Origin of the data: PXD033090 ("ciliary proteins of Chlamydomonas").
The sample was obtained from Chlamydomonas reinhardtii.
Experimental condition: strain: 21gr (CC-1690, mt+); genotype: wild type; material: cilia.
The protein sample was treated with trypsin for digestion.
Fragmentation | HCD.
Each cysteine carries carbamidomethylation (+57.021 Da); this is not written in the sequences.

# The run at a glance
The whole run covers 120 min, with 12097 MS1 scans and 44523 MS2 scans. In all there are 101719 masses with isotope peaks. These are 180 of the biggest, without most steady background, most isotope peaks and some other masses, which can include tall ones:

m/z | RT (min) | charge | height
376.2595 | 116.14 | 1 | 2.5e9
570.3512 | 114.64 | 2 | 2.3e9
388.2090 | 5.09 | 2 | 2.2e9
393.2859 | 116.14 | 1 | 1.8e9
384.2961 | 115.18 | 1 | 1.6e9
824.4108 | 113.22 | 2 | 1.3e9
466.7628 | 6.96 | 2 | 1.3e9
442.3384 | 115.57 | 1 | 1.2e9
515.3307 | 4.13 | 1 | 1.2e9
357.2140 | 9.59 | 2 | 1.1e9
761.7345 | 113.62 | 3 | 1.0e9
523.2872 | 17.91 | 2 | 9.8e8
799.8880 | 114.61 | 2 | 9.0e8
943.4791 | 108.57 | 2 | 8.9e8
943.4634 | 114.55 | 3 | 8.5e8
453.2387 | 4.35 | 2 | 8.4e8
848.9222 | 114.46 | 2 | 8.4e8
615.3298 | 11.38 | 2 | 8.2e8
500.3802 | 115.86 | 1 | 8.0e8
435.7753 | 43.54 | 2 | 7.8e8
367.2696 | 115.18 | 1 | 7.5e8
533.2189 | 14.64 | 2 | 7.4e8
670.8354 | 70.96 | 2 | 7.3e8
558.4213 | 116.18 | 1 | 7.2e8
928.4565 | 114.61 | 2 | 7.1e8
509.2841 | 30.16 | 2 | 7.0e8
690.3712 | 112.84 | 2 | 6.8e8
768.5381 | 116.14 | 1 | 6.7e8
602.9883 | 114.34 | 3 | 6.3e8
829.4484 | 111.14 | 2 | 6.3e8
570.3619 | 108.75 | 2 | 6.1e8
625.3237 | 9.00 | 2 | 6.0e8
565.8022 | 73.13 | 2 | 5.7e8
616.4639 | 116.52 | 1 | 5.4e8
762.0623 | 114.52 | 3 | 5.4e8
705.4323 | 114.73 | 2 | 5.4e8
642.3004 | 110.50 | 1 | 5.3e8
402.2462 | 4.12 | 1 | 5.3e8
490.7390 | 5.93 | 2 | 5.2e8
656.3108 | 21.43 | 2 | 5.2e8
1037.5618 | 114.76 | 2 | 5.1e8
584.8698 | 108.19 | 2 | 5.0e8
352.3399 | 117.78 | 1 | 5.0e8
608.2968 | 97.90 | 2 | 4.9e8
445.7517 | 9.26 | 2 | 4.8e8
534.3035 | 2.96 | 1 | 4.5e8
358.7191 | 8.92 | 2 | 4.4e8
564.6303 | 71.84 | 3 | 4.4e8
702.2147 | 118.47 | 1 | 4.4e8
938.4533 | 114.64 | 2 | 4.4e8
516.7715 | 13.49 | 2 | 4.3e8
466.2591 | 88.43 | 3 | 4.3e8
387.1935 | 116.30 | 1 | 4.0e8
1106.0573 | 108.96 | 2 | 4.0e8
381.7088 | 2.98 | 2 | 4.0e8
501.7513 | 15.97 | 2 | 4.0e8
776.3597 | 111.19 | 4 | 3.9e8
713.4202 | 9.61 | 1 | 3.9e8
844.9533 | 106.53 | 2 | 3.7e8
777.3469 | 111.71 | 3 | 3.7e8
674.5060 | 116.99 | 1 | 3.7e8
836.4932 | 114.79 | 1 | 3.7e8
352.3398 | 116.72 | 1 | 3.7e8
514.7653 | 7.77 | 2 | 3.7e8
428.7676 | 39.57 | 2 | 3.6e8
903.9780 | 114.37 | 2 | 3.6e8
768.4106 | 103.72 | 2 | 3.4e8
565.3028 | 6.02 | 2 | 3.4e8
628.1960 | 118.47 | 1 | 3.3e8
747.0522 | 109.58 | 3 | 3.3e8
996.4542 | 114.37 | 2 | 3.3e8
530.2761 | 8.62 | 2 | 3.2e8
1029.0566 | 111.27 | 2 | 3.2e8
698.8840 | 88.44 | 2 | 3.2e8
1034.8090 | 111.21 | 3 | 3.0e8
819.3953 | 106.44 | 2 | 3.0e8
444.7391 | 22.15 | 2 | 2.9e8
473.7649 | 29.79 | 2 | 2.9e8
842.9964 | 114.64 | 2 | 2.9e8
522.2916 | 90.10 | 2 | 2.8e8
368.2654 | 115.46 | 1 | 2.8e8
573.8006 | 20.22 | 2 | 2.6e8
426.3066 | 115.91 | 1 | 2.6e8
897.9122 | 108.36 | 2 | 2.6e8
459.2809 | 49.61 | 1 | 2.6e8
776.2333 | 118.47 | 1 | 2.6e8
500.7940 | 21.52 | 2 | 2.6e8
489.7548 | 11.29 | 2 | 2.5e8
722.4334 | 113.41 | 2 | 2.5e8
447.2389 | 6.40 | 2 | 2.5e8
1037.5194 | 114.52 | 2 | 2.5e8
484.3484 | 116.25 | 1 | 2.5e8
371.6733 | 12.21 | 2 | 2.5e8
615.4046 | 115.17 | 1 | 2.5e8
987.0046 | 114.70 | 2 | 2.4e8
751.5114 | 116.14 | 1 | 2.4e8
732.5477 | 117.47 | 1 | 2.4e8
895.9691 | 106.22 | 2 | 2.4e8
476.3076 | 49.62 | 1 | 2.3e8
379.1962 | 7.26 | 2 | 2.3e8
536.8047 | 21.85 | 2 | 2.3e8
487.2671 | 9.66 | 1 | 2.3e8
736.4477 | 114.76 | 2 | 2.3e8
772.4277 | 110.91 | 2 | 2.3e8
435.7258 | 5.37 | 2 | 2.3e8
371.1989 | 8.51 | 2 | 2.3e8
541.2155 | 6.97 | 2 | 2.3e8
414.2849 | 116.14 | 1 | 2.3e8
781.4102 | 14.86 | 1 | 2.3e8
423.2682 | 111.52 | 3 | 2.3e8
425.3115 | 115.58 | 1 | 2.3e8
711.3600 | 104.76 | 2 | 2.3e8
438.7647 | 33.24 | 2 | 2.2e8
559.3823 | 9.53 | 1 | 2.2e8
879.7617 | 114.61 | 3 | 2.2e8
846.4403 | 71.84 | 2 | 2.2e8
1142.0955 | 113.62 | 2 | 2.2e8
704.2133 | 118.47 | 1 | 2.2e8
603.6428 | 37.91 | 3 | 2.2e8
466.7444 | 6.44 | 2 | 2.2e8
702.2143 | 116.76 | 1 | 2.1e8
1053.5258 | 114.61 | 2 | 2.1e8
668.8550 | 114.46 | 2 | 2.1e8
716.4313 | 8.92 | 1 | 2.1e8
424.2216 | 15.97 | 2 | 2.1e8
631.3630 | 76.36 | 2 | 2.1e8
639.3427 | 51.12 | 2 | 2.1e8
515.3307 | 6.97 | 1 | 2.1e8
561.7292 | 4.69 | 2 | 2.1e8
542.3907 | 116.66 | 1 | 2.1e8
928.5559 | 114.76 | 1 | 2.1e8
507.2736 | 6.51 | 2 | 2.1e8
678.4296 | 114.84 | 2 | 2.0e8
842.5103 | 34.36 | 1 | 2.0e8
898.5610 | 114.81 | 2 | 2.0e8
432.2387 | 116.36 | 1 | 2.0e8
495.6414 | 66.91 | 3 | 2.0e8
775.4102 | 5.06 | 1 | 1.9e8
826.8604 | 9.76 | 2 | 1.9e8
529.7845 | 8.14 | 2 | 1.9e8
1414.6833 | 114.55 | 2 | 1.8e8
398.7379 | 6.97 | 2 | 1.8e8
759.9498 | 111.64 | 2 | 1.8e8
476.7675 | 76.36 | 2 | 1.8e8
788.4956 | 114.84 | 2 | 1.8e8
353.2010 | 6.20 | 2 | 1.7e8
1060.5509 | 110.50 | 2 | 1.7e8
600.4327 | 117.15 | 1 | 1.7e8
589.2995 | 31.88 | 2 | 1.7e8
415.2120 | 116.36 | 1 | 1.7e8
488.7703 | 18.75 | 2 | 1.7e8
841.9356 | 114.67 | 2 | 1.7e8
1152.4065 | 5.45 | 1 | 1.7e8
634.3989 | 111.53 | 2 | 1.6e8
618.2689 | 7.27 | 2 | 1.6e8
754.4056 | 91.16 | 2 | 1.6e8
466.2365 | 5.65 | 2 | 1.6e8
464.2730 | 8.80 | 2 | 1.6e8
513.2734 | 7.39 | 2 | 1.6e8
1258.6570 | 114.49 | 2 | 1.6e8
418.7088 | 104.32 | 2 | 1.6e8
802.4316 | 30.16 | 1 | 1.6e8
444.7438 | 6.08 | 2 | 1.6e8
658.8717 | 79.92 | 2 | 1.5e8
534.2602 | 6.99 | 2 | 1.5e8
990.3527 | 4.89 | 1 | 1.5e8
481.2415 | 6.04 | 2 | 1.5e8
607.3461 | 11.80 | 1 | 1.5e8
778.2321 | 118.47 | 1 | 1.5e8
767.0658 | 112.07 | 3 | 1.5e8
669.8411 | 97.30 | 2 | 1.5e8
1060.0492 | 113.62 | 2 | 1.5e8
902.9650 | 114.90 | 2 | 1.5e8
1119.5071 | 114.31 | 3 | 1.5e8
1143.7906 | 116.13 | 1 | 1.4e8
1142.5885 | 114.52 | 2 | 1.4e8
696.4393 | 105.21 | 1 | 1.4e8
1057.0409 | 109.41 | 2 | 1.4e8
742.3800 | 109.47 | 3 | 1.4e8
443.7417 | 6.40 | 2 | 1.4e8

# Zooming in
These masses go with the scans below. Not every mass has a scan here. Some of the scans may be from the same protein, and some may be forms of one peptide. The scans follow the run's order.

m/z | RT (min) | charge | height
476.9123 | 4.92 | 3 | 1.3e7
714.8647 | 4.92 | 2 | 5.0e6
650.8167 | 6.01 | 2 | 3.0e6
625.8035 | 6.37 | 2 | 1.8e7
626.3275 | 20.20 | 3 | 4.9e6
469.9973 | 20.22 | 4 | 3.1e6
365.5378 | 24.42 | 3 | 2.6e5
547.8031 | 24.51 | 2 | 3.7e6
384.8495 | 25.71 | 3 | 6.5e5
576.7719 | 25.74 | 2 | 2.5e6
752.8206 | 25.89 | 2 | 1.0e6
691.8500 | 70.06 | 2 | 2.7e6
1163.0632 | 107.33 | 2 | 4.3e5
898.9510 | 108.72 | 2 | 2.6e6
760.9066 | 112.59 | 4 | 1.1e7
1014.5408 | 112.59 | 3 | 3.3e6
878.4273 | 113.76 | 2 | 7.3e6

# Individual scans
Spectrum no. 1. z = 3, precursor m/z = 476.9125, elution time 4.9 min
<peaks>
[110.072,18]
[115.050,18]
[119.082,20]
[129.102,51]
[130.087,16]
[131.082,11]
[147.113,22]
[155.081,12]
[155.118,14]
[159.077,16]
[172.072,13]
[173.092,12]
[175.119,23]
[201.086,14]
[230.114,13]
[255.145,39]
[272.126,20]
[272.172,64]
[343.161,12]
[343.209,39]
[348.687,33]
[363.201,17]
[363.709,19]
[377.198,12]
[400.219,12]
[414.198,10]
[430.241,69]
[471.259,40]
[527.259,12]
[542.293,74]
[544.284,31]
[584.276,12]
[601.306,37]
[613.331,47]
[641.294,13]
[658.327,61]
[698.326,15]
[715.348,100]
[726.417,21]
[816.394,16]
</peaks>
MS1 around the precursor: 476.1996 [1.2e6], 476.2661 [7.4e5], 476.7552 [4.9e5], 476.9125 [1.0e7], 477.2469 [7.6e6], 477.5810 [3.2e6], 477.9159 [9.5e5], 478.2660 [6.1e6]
Call: KAEAAAATGGGNSAPR (0.99)
Peak annotations: {"y_8": 715.348, "b_6": 542.293, "y_4": 430.241, "y_2": 272.172, "y_7": 658.327, "b_7": 613.331, "b_5": 471.259, "y_2-17": 255.145, "y_3": 343.209, "y_6": 601.306, "b_8-18^2+": 348.687, "y_5": 544.284, "y_1": 175.119, "internal-AEA": 272.126, "internal-GG": 115.050, "y_9": 816.394, "internal-TG": 159.077, "y_8-17": 698.326, "internal-AE": 201.086, "internal-ATG": 230.114, "y_7-17": 641.294, "internal-GN": 172.072, "b_4": 400.219, "b_9-18^2+": 377.198, "internal-AT-18": 155.081, "internal-AT": 173.092, "internal-AEAA": 343.161, "y_5-17": 527.259, "y_6-17": 584.276, "internal-TG-28": 131.082}

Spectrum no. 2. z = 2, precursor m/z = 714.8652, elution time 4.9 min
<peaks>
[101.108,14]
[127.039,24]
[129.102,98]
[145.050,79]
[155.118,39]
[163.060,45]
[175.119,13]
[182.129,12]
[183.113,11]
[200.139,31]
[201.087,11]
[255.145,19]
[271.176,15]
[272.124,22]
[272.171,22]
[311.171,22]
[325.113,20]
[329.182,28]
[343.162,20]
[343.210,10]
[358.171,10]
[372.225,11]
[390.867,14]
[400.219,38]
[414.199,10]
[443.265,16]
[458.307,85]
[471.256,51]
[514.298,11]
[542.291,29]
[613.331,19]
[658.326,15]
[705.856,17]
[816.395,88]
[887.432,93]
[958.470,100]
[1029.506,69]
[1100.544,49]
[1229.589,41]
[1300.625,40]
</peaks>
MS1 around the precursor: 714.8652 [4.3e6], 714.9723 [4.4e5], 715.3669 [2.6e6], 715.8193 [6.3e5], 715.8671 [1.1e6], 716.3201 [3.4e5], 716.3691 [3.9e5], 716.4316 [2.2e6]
Same neutral mass as scan 1, at another charge and at about the same time. Shared peaks include that scan's b_5, b_6, b_7, y_1, y_2, y_3, y_7 and y_9.
Call: KAEAAAATGGGNSAPR (0.99)
Peak annotations: {"y_11": 958.470, "y_10": 887.432, "y_9": 816.395, "y_12": 1029.506, "b_5": 471.256, "y_13": 1100.544, "y_14": 1229.589, "y_15": 1300.625, "b_4": 400.219, "b_2": 200.139, "b_6": 542.291, "b_3": 329.182, "b_3-18": 311.171, "internal-AEA": 272.124, "y_2": 272.171, "internal-AEAA": 343.162, "y_2-17": 255.145, "b_7": 613.331, "parent-18^2+": 705.856, "a_5": 443.265, "y_7": 658.326, "a_1": 101.108, "y_1": 175.119, "b_2-18": 182.129, "a_4": 372.225, "internal-AE": 201.087, "a_6": 514.298, "b_2-17": 183.113, "y_3": 343.210}

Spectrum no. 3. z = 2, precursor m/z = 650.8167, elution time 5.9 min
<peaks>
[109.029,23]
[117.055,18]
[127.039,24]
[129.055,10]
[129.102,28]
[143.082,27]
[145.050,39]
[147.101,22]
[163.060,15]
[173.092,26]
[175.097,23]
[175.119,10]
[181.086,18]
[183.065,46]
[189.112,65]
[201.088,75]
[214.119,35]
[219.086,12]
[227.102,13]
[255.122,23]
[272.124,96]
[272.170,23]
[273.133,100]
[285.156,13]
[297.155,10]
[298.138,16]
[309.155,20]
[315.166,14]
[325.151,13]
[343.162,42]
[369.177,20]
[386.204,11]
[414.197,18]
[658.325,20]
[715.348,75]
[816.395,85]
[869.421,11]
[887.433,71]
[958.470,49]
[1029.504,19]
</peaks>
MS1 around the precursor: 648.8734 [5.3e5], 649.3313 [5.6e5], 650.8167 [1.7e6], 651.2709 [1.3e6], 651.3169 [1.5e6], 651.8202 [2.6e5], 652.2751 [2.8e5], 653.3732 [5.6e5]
Against scan 1, the neutral mass is about 128.10 Da lighter. The peaks in common include that scan's y_1, y_2, y_7, y_8 and y_9. Shifted by that mass: scan 1's b_4 to 272.124 (b_3 here), b_5 to 343.162 (b_4 here), b_6 to 414.197 (b_5 here).
Call: AEAAAATGGGNSAPR (0.99)
Peak annotations: {"b_3": 272.124, "y_9": 816.395, "y_8": 715.348, "b_2": 201.088, "y_10": 887.433, "y_11": 958.470, "b_4": 343.162, "internal-AAA": 214.119, "internal-AA": 143.082, "a_2": 173.092, "y_2": 272.170, "y_7": 658.325, "y_12": 1029.504, "b_5": 414.197, "a_4": 315.166, "b_4-18": 325.151, "internal-AAAA": 285.156, "a_5": 386.204, "y_10-18": 869.421, "y_1": 175.119}

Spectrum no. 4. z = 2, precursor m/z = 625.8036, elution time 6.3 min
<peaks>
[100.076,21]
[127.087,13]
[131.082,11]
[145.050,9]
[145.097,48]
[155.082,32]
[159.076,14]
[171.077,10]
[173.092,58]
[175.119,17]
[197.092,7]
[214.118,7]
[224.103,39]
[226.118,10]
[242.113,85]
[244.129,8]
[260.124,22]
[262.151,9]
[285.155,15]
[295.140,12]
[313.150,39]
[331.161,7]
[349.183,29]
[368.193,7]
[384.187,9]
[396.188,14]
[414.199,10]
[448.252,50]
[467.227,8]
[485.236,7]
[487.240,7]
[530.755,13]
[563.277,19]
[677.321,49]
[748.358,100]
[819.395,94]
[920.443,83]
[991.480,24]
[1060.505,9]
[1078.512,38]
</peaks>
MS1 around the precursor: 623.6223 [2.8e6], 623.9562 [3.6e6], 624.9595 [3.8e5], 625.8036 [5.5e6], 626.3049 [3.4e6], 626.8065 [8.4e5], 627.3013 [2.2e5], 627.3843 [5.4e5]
Call: ATSATAANDVSSR (0.99)
Peak annotations: {"y_7": 748.358, "y_8": 819.395, "b_3-18": 242.113, "y_9": 920.443, "b_2": 173.092, "y_4": 448.252, "y_6": 677.321, "a_2": 145.097, "b_4-18": 313.150, "y_11": 1078.512, "b_2-18": 155.082, "y_3": 349.183, "y_10": 991.480, "b_3": 260.124, "y_5": 563.277, "y_1": 175.119, "internal-SA": 159.076, "y_11-18^2+": 530.755, "internal-SA-28": 131.082, "internal-ATA-18": 226.118, "b_5-18": 414.199, "y_11-18": 1060.505, "y_2": 262.151, "internal-ATA": 244.129, "b_6-18": 485.236, "b_4": 331.161, "y_10-18^2+": 487.240}

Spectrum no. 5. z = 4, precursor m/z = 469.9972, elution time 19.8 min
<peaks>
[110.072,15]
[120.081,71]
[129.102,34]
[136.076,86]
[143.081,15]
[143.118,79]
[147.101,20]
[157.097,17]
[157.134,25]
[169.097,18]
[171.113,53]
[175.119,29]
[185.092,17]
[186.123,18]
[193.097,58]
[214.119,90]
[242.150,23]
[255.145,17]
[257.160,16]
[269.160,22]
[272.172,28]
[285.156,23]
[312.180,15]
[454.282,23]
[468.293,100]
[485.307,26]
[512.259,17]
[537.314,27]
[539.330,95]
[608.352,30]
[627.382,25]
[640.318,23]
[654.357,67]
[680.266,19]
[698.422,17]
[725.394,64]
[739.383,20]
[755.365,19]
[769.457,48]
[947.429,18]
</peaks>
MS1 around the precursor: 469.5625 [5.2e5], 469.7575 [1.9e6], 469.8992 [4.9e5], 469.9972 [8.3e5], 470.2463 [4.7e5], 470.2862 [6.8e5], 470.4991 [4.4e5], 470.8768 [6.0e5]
Call: LRPSPGASGTDVVQAEHR (0.90)
Peak annotations: {"b_6": 608.352, "y_1": 175.119, "y_5": 640.318, "b_4": 454.282, "y_6": 739.383, "y_4": 512.259, "y_2": 312.180, "imm H": 110.072}

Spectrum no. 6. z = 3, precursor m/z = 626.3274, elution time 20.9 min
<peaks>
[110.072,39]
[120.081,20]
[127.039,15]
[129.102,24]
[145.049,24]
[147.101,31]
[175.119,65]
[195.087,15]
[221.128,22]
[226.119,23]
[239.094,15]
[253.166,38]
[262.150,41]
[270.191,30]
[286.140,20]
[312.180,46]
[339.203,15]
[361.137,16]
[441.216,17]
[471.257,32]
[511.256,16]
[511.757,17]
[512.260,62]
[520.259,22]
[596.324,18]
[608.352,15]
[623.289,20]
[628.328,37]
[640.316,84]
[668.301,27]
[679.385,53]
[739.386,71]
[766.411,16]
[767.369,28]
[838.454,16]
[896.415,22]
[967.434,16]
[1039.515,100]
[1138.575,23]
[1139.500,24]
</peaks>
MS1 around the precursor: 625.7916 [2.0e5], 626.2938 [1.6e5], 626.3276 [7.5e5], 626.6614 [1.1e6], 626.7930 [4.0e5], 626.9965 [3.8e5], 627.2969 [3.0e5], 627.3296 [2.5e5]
Same neutral mass as scan 5, in a different charge state. The peaks in common include that scan's b_6, y_1, y_2, y_4, y_5 and y_6.
Call: LRPSPGASGTDVVQAEHR (0.99)
Peak annotations: {"b_11": 1039.515, "y_5": 640.316, "y_6": 739.386, "y_1": 175.119, "y_4": 512.260, "b_7": 679.385, "y_2": 312.180, "imm H": 110.072, "b_2-17": 253.166, "b_2": 270.191, "b_12": 1138.575, "internal-PGA": 226.119, "b_11^2+": 520.259, "y_5-17": 623.289, "y_3": 441.216, "b_11-17^2+": 511.757, "b_11-18^2+": 511.256, "y_7": 838.454, "b_8": 766.411, "internal-SGTD": 361.137, "b_6": 608.352}
Further peaks fit a co-eluting peptide: IGDAEVQYDSR (2+), giving y_2 262.150, b_3 286.140, y_5 668.301, y_6 767.369, y_7 896.415, y_10 1139.500

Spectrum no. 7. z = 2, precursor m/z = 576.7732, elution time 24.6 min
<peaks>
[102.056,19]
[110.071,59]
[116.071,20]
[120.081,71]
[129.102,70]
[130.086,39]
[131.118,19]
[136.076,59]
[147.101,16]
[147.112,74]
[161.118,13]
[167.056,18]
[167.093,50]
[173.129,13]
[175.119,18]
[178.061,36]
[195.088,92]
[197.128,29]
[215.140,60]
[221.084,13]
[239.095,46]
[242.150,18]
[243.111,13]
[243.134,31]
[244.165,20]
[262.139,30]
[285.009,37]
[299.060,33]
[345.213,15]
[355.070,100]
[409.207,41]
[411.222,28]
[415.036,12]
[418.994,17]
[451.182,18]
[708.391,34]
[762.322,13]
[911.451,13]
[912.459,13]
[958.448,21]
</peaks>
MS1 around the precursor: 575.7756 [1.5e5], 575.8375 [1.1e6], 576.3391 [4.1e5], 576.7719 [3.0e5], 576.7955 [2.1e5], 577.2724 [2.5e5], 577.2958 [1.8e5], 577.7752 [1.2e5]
Call: GHSSEFVFDK (0.90)
Peak annotations: {"b_2": 195.088, "y_1": 147.112, "imm F": 120.081, "y_1-18": 129.102, "imm H": 110.071, "a_2": 167.093, "y_3": 409.207, "y_1-17": 130.086, "y_2": 262.139, "y_8": 958.448, "imm E": 102.056, "internal-SSEF": 451.182}

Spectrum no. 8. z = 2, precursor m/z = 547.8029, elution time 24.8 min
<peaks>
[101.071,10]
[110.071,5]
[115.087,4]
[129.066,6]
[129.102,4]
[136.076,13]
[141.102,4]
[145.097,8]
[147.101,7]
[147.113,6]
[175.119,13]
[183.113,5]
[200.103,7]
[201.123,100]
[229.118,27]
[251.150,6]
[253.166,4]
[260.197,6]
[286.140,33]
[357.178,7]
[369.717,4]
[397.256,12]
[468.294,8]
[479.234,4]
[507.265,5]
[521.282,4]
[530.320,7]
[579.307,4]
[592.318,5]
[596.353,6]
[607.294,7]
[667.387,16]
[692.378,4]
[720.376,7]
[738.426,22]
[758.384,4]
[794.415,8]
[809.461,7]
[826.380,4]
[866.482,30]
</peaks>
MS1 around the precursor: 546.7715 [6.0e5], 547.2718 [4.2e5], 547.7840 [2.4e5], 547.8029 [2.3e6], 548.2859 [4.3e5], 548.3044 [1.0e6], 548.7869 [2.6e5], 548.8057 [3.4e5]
Call: DLGAAAQAHLK (0.99)
Peak annotations: {"a_2": 201.123, "b_3": 286.140, "y_9": 866.482, "b_2": 229.118, "y_7": 738.426, "y_6": 667.387, "y_3": 397.256, "imm Q": 101.071, "y_4": 468.294, "y_8": 809.461, "internal-AQ": 200.103, "b_4": 357.178, "y_5": 596.353, "y_1": 147.113, "internal-HL": 251.150, "y_2": 260.197, "internal-GA": 129.066, "imm H": 110.071, "y_1-18": 129.102, "y_7^2+": 369.717}

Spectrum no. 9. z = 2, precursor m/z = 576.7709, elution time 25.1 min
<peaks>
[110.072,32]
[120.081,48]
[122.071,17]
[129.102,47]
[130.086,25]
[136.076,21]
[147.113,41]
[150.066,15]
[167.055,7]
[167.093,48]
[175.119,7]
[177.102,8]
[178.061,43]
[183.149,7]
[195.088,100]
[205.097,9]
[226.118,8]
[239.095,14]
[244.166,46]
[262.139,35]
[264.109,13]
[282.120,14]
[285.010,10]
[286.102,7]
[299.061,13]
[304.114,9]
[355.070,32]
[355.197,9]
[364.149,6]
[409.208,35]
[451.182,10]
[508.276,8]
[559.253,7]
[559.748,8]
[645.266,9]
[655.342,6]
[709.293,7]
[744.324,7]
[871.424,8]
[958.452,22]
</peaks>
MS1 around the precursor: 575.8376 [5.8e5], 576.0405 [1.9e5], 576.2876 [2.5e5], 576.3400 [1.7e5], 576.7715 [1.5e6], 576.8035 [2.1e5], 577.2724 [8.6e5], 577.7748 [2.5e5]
Same precursor as scan 7. The peaks in common include that scan's b_2, y_1, y_2, y_3 and y_8.
Call: GHSSEFVFDK (0.99)
Peak annotations: {"b_2": 195.088, "imm F": 120.081, "a_2": 167.093, "y_1-18": 129.102, "y_1": 147.113, "y_2": 262.139, "y_3": 409.208, "imm H": 110.072, "y_1-17": 130.086, "y_8": 958.452, "b_3": 282.120, "b_3-18": 264.109, "internal-SSEF": 451.182, "internal-SSE": 304.114, "b_6": 645.266, "y_7": 871.424, "y_4": 508.276, "internal-SSE-18": 286.102, "b_7": 744.324, "internal-SEF": 364.149, "y_5": 655.342}

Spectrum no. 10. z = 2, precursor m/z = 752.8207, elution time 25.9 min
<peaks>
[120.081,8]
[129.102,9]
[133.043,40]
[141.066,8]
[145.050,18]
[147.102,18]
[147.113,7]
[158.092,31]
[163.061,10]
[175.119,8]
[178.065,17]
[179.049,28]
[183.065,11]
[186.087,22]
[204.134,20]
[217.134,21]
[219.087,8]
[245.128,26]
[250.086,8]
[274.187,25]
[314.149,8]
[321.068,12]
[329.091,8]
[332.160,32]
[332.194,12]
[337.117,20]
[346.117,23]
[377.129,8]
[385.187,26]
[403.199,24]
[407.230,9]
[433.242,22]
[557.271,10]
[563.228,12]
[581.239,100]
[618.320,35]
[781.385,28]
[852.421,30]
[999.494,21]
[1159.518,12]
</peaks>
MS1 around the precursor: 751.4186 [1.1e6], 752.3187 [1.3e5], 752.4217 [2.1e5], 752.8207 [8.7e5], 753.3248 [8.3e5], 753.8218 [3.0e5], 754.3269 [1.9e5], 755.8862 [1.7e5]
Call: NACCFAYGQTGAGK (0.99)
Peak annotations: {"imm C(cam)": 133.043, "y_7": 618.320, "a_2": 158.092, "y_9": 852.421, "y_8": 781.385, "b_3": 346.117, "b_2": 186.087, "y_5": 433.242, "y_10": 999.494, "y_2": 204.134, "y_4": 332.194, "y_11": 1159.518, "y_1-18": 129.102, "b_3-17": 329.091, "imm F": 120.081, "y_1": 147.113}

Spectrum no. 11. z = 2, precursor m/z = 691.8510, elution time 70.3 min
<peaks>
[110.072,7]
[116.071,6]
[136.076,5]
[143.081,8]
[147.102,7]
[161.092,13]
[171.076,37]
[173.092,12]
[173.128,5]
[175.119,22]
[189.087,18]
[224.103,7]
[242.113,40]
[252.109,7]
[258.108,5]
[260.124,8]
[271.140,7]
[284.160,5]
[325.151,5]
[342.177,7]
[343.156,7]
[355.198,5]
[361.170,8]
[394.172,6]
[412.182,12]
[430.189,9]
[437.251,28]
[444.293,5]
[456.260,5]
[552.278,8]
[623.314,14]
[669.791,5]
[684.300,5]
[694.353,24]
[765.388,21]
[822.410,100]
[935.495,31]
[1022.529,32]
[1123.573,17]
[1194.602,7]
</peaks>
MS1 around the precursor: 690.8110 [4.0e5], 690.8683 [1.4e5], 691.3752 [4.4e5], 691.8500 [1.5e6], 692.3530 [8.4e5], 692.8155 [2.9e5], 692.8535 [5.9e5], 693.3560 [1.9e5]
Call: STATSLGAAADYVR (0.99)
Peak annotations: {"y_8": 822.410, "b_3-18": 242.113, "b_2-18": 171.076, "y_10": 1022.529, "y_9": 935.495, "y_3": 437.251, "y_6": 694.353, "y_1": 175.119, "y_7": 765.388, "b_2": 189.087, "y_11": 1123.573, "y_5": 623.314, "a_2": 161.092, "internal-TA": 173.092, "b_5-18": 430.189, "y_4": 552.278, "internal-AA": 143.081, "b_4": 361.170, "b_3": 260.124, "internal-GAAA": 271.140, "y_12": 1194.602, "internal-AAD": 258.108, "imm Y": 136.076}

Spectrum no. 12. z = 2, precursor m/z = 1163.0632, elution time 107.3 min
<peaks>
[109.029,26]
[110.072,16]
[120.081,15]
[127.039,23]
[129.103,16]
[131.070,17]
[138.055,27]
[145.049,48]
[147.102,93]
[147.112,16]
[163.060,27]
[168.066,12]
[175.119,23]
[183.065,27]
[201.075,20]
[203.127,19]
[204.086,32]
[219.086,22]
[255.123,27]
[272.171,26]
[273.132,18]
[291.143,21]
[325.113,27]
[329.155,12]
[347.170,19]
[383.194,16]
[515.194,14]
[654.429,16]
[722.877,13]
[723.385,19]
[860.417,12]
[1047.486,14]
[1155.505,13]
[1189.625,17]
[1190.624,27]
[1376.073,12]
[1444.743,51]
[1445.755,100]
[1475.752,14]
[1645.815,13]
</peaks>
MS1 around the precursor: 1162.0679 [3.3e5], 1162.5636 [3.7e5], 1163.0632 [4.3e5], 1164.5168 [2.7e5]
Call: EGCSVFAQPGTPEHGDLGVIPR isolated at M+2 (0.60)
Peak annotations: {"y_14 iso1": 1445.755, "y_14": 1444.743, "y_11 iso1": 1190.624, "y_2": 272.171, "y_1": 175.119, "y_14^2+ iso1": 723.385, "y_11": 1189.625, "imm H": 110.072, "y_6": 654.429, "imm F": 120.081, "b_5-18": 515.194, "y_14^2+": 722.877}

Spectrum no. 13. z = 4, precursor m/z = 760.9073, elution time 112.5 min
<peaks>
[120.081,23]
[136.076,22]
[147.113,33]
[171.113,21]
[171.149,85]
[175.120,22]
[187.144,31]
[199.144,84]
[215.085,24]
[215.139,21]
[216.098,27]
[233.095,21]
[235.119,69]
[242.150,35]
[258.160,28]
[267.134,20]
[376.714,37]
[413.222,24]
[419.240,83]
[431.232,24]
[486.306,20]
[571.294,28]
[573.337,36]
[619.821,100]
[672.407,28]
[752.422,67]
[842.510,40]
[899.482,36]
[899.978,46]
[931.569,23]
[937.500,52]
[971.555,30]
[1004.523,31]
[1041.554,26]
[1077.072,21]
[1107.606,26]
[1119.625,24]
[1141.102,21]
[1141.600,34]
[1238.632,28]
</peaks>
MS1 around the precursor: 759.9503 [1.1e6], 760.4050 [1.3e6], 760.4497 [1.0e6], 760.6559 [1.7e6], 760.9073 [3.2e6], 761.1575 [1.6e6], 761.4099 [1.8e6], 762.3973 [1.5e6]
Call: VVMTLSQGAAGGGLPHAASGGIGLGGAPHVPFR isolated at M+1 (0.90)
Peak annotations: {"a_2": 171.149, "b_2": 199.144, "y_3": 419.240, "internal-PH": 235.119, "y_6": 752.422, "y_9": 937.500, "y_19^2+ iso1": 899.978, "y_6^2+": 376.714, "y_19^2+": 899.482, "y_26^2+ iso1": 1141.600, "internal-TL-28": 187.144, "y_22-17^2+": 1004.523, "internal-SQ": 216.098, "y_11": 1107.606, "y_23^2+": 1041.554, "b_4-18": 413.222, "internal-MT-18": 215.085, "b_4": 431.232, "imm F": 120.081, "y_1": 175.120, "internal-MT": 233.095, "y_24^2+": 1077.072, "y_26^2+": 1141.102, "internal-GL": 171.113, "internal-TL": 215.139}

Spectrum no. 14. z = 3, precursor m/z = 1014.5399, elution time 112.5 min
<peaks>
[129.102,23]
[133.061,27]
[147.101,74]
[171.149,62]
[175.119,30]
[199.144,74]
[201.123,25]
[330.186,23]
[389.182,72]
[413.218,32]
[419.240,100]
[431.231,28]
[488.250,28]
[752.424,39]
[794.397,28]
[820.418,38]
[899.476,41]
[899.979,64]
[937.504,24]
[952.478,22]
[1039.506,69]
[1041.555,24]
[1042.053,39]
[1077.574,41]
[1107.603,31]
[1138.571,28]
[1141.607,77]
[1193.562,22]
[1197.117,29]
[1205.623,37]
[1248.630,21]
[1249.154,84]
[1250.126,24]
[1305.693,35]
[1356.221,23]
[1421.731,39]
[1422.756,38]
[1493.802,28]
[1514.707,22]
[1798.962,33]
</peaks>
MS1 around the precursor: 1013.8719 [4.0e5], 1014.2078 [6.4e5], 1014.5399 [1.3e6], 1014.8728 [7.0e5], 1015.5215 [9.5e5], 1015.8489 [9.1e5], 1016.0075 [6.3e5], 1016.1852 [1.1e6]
Call: VVMTLSQ[Deamidated]GAAGGGLPHAASGGIGLGGAPHVPFR isolated at M+1 (0.70); alternatively VVMTLSQGAAGGGLPHAASGGIGLGGAPHVPFR isolated at M+2 (0.15)
The extra dalton could be deamidation or an isotope peak.
Peak annotations for the first candidate: {"y_3": 419.240, "y_28^2+": 1249.154, "b_2": 199.144, "y_19^2+ iso1": 899.979, "a_2": 171.149, "y_19^2+": 899.476, "y_31^2+": 1421.731, "y_6": 752.424, "y_23^2+ iso1": 1042.053, "y_27^2+": 1205.623, "y_29^2+": 1305.693, "b_4-18": 413.218, "y_11": 1107.603, "y_1": 175.119, "y_27-17^2+": 1197.117, "b_4": 431.231, "internal-LS": 201.123, "y_9": 937.504, "y_23^2+": 1041.555, "b_3": 330.186, "y_30^2+": 1356.221}

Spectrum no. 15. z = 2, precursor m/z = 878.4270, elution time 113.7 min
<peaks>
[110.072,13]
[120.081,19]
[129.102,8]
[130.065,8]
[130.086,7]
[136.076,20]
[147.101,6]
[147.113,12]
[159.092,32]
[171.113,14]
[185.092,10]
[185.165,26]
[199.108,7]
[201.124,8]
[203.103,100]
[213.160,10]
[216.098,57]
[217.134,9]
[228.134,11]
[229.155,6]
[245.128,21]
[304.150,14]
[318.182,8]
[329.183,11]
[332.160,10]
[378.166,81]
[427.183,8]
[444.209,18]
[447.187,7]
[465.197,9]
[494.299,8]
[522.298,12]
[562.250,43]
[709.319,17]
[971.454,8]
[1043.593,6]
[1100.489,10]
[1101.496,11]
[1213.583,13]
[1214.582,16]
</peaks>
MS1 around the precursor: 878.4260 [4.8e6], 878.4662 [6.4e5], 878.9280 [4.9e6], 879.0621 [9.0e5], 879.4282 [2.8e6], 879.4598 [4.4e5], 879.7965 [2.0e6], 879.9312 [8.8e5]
Call: TNLDVLEDSSGMTFVK (0.99)
Peak annotations: {"b_2": 216.098, "imm F": 120.081, "b_4": 444.209, "y_11 iso1": 1214.582, "y_11": 1213.583, "y_1": 147.113, "b_3": 329.183, "y_10 iso1": 1101.496, "y_10": 1100.489, "y_1-18": 129.102, "y_9": 971.454, "b_4-17": 427.183, "y_4": 494.299, "y_1-17": 130.086, "y_2-17": 229.155}

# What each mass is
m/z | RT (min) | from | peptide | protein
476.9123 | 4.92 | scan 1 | KAEAAAATGGGNSAPR | Kinesin motor domain-containing protein (A0A2K3D6I6)
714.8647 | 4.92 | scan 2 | KAEAAAATGGGNSAPR | Kinesin motor domain-containing protein (A0A2K3D6I6)
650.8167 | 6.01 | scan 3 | AEAAAATGGGNSAPR | Kinesin motor domain-containing protein (A0A2K3D6I6)
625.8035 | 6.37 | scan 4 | ATSATAANDVSSR | Kinesin motor domain-containing protein (A0A2K3D6I6)
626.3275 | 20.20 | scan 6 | LRPSPGASGTDVVQAEHR | Kinesin motor domain-containing protein (A0A2K3D6I6)
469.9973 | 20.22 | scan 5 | LRPSPGASGTDVVQAEHR | Kinesin motor domain-containing protein (A0A2K3D6I6)
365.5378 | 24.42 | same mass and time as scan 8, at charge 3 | DLGAAAQAHLK | Kinesin motor domain-containing protein (A0A2K3D6I6)
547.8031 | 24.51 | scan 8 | DLGAAAQAHLK | Kinesin motor domain-containing protein (A0A2K3D6I6)
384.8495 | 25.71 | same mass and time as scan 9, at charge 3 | GHSSEFVFDK | Kinesin motor domain-containing protein (A0A2K3D6I6)
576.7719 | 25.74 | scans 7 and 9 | GHSSEFVFDK | Kinesin motor domain-containing protein (A0A2K3D6I6)
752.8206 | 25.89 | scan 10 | NACCFAYGQTGAGK | Kinesin motor domain-containing protein (A0A2K3D6I6)
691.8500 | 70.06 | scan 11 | STATSLGAAADYVR | Kinesin motor domain-containing protein (A0A2K3D6I6)
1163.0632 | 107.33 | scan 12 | EGCSVFAQPGTPEHGDLGVIPR isolated at M+2 (uncertain) | Kinesin motor domain-containing protein (A0A2K3D6I6), if the peptide is right
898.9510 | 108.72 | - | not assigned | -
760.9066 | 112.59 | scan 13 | VVMTLSQGAAGGGLPHAASGGIGLGGAPHVPFR isolated at M+1 | Kinesin motor domain-containing protein (A0A2K3D6I6)
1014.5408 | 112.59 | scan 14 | VVMTLSQ[Deamidated]GAAGGGLPHAASGGIGLGGAPHVPFR isolated at M+1 (uncertain) | Kinesin motor domain-containing protein (A0A2K3D6I6)
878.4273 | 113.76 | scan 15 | TNLDVLEDSSGMTFVK | Kinesin motor domain-containing protein (A0A2K3D6I6)

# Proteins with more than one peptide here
- Scans 1, 2, 3, 4, 5, 6, 7, 8, 9, 10, 11, 13, 14 and 15: 10 peptides of Kinesin motor domain-containing protein (CHLRE_12g546100v5, A0A2K3D6I6). These scans cover residues 15-32, 42-51, 79-92, 136-151, 168-178, 214-243, 268-280 and 340-372 of its 1054 residues. Scan 12 may belong here too.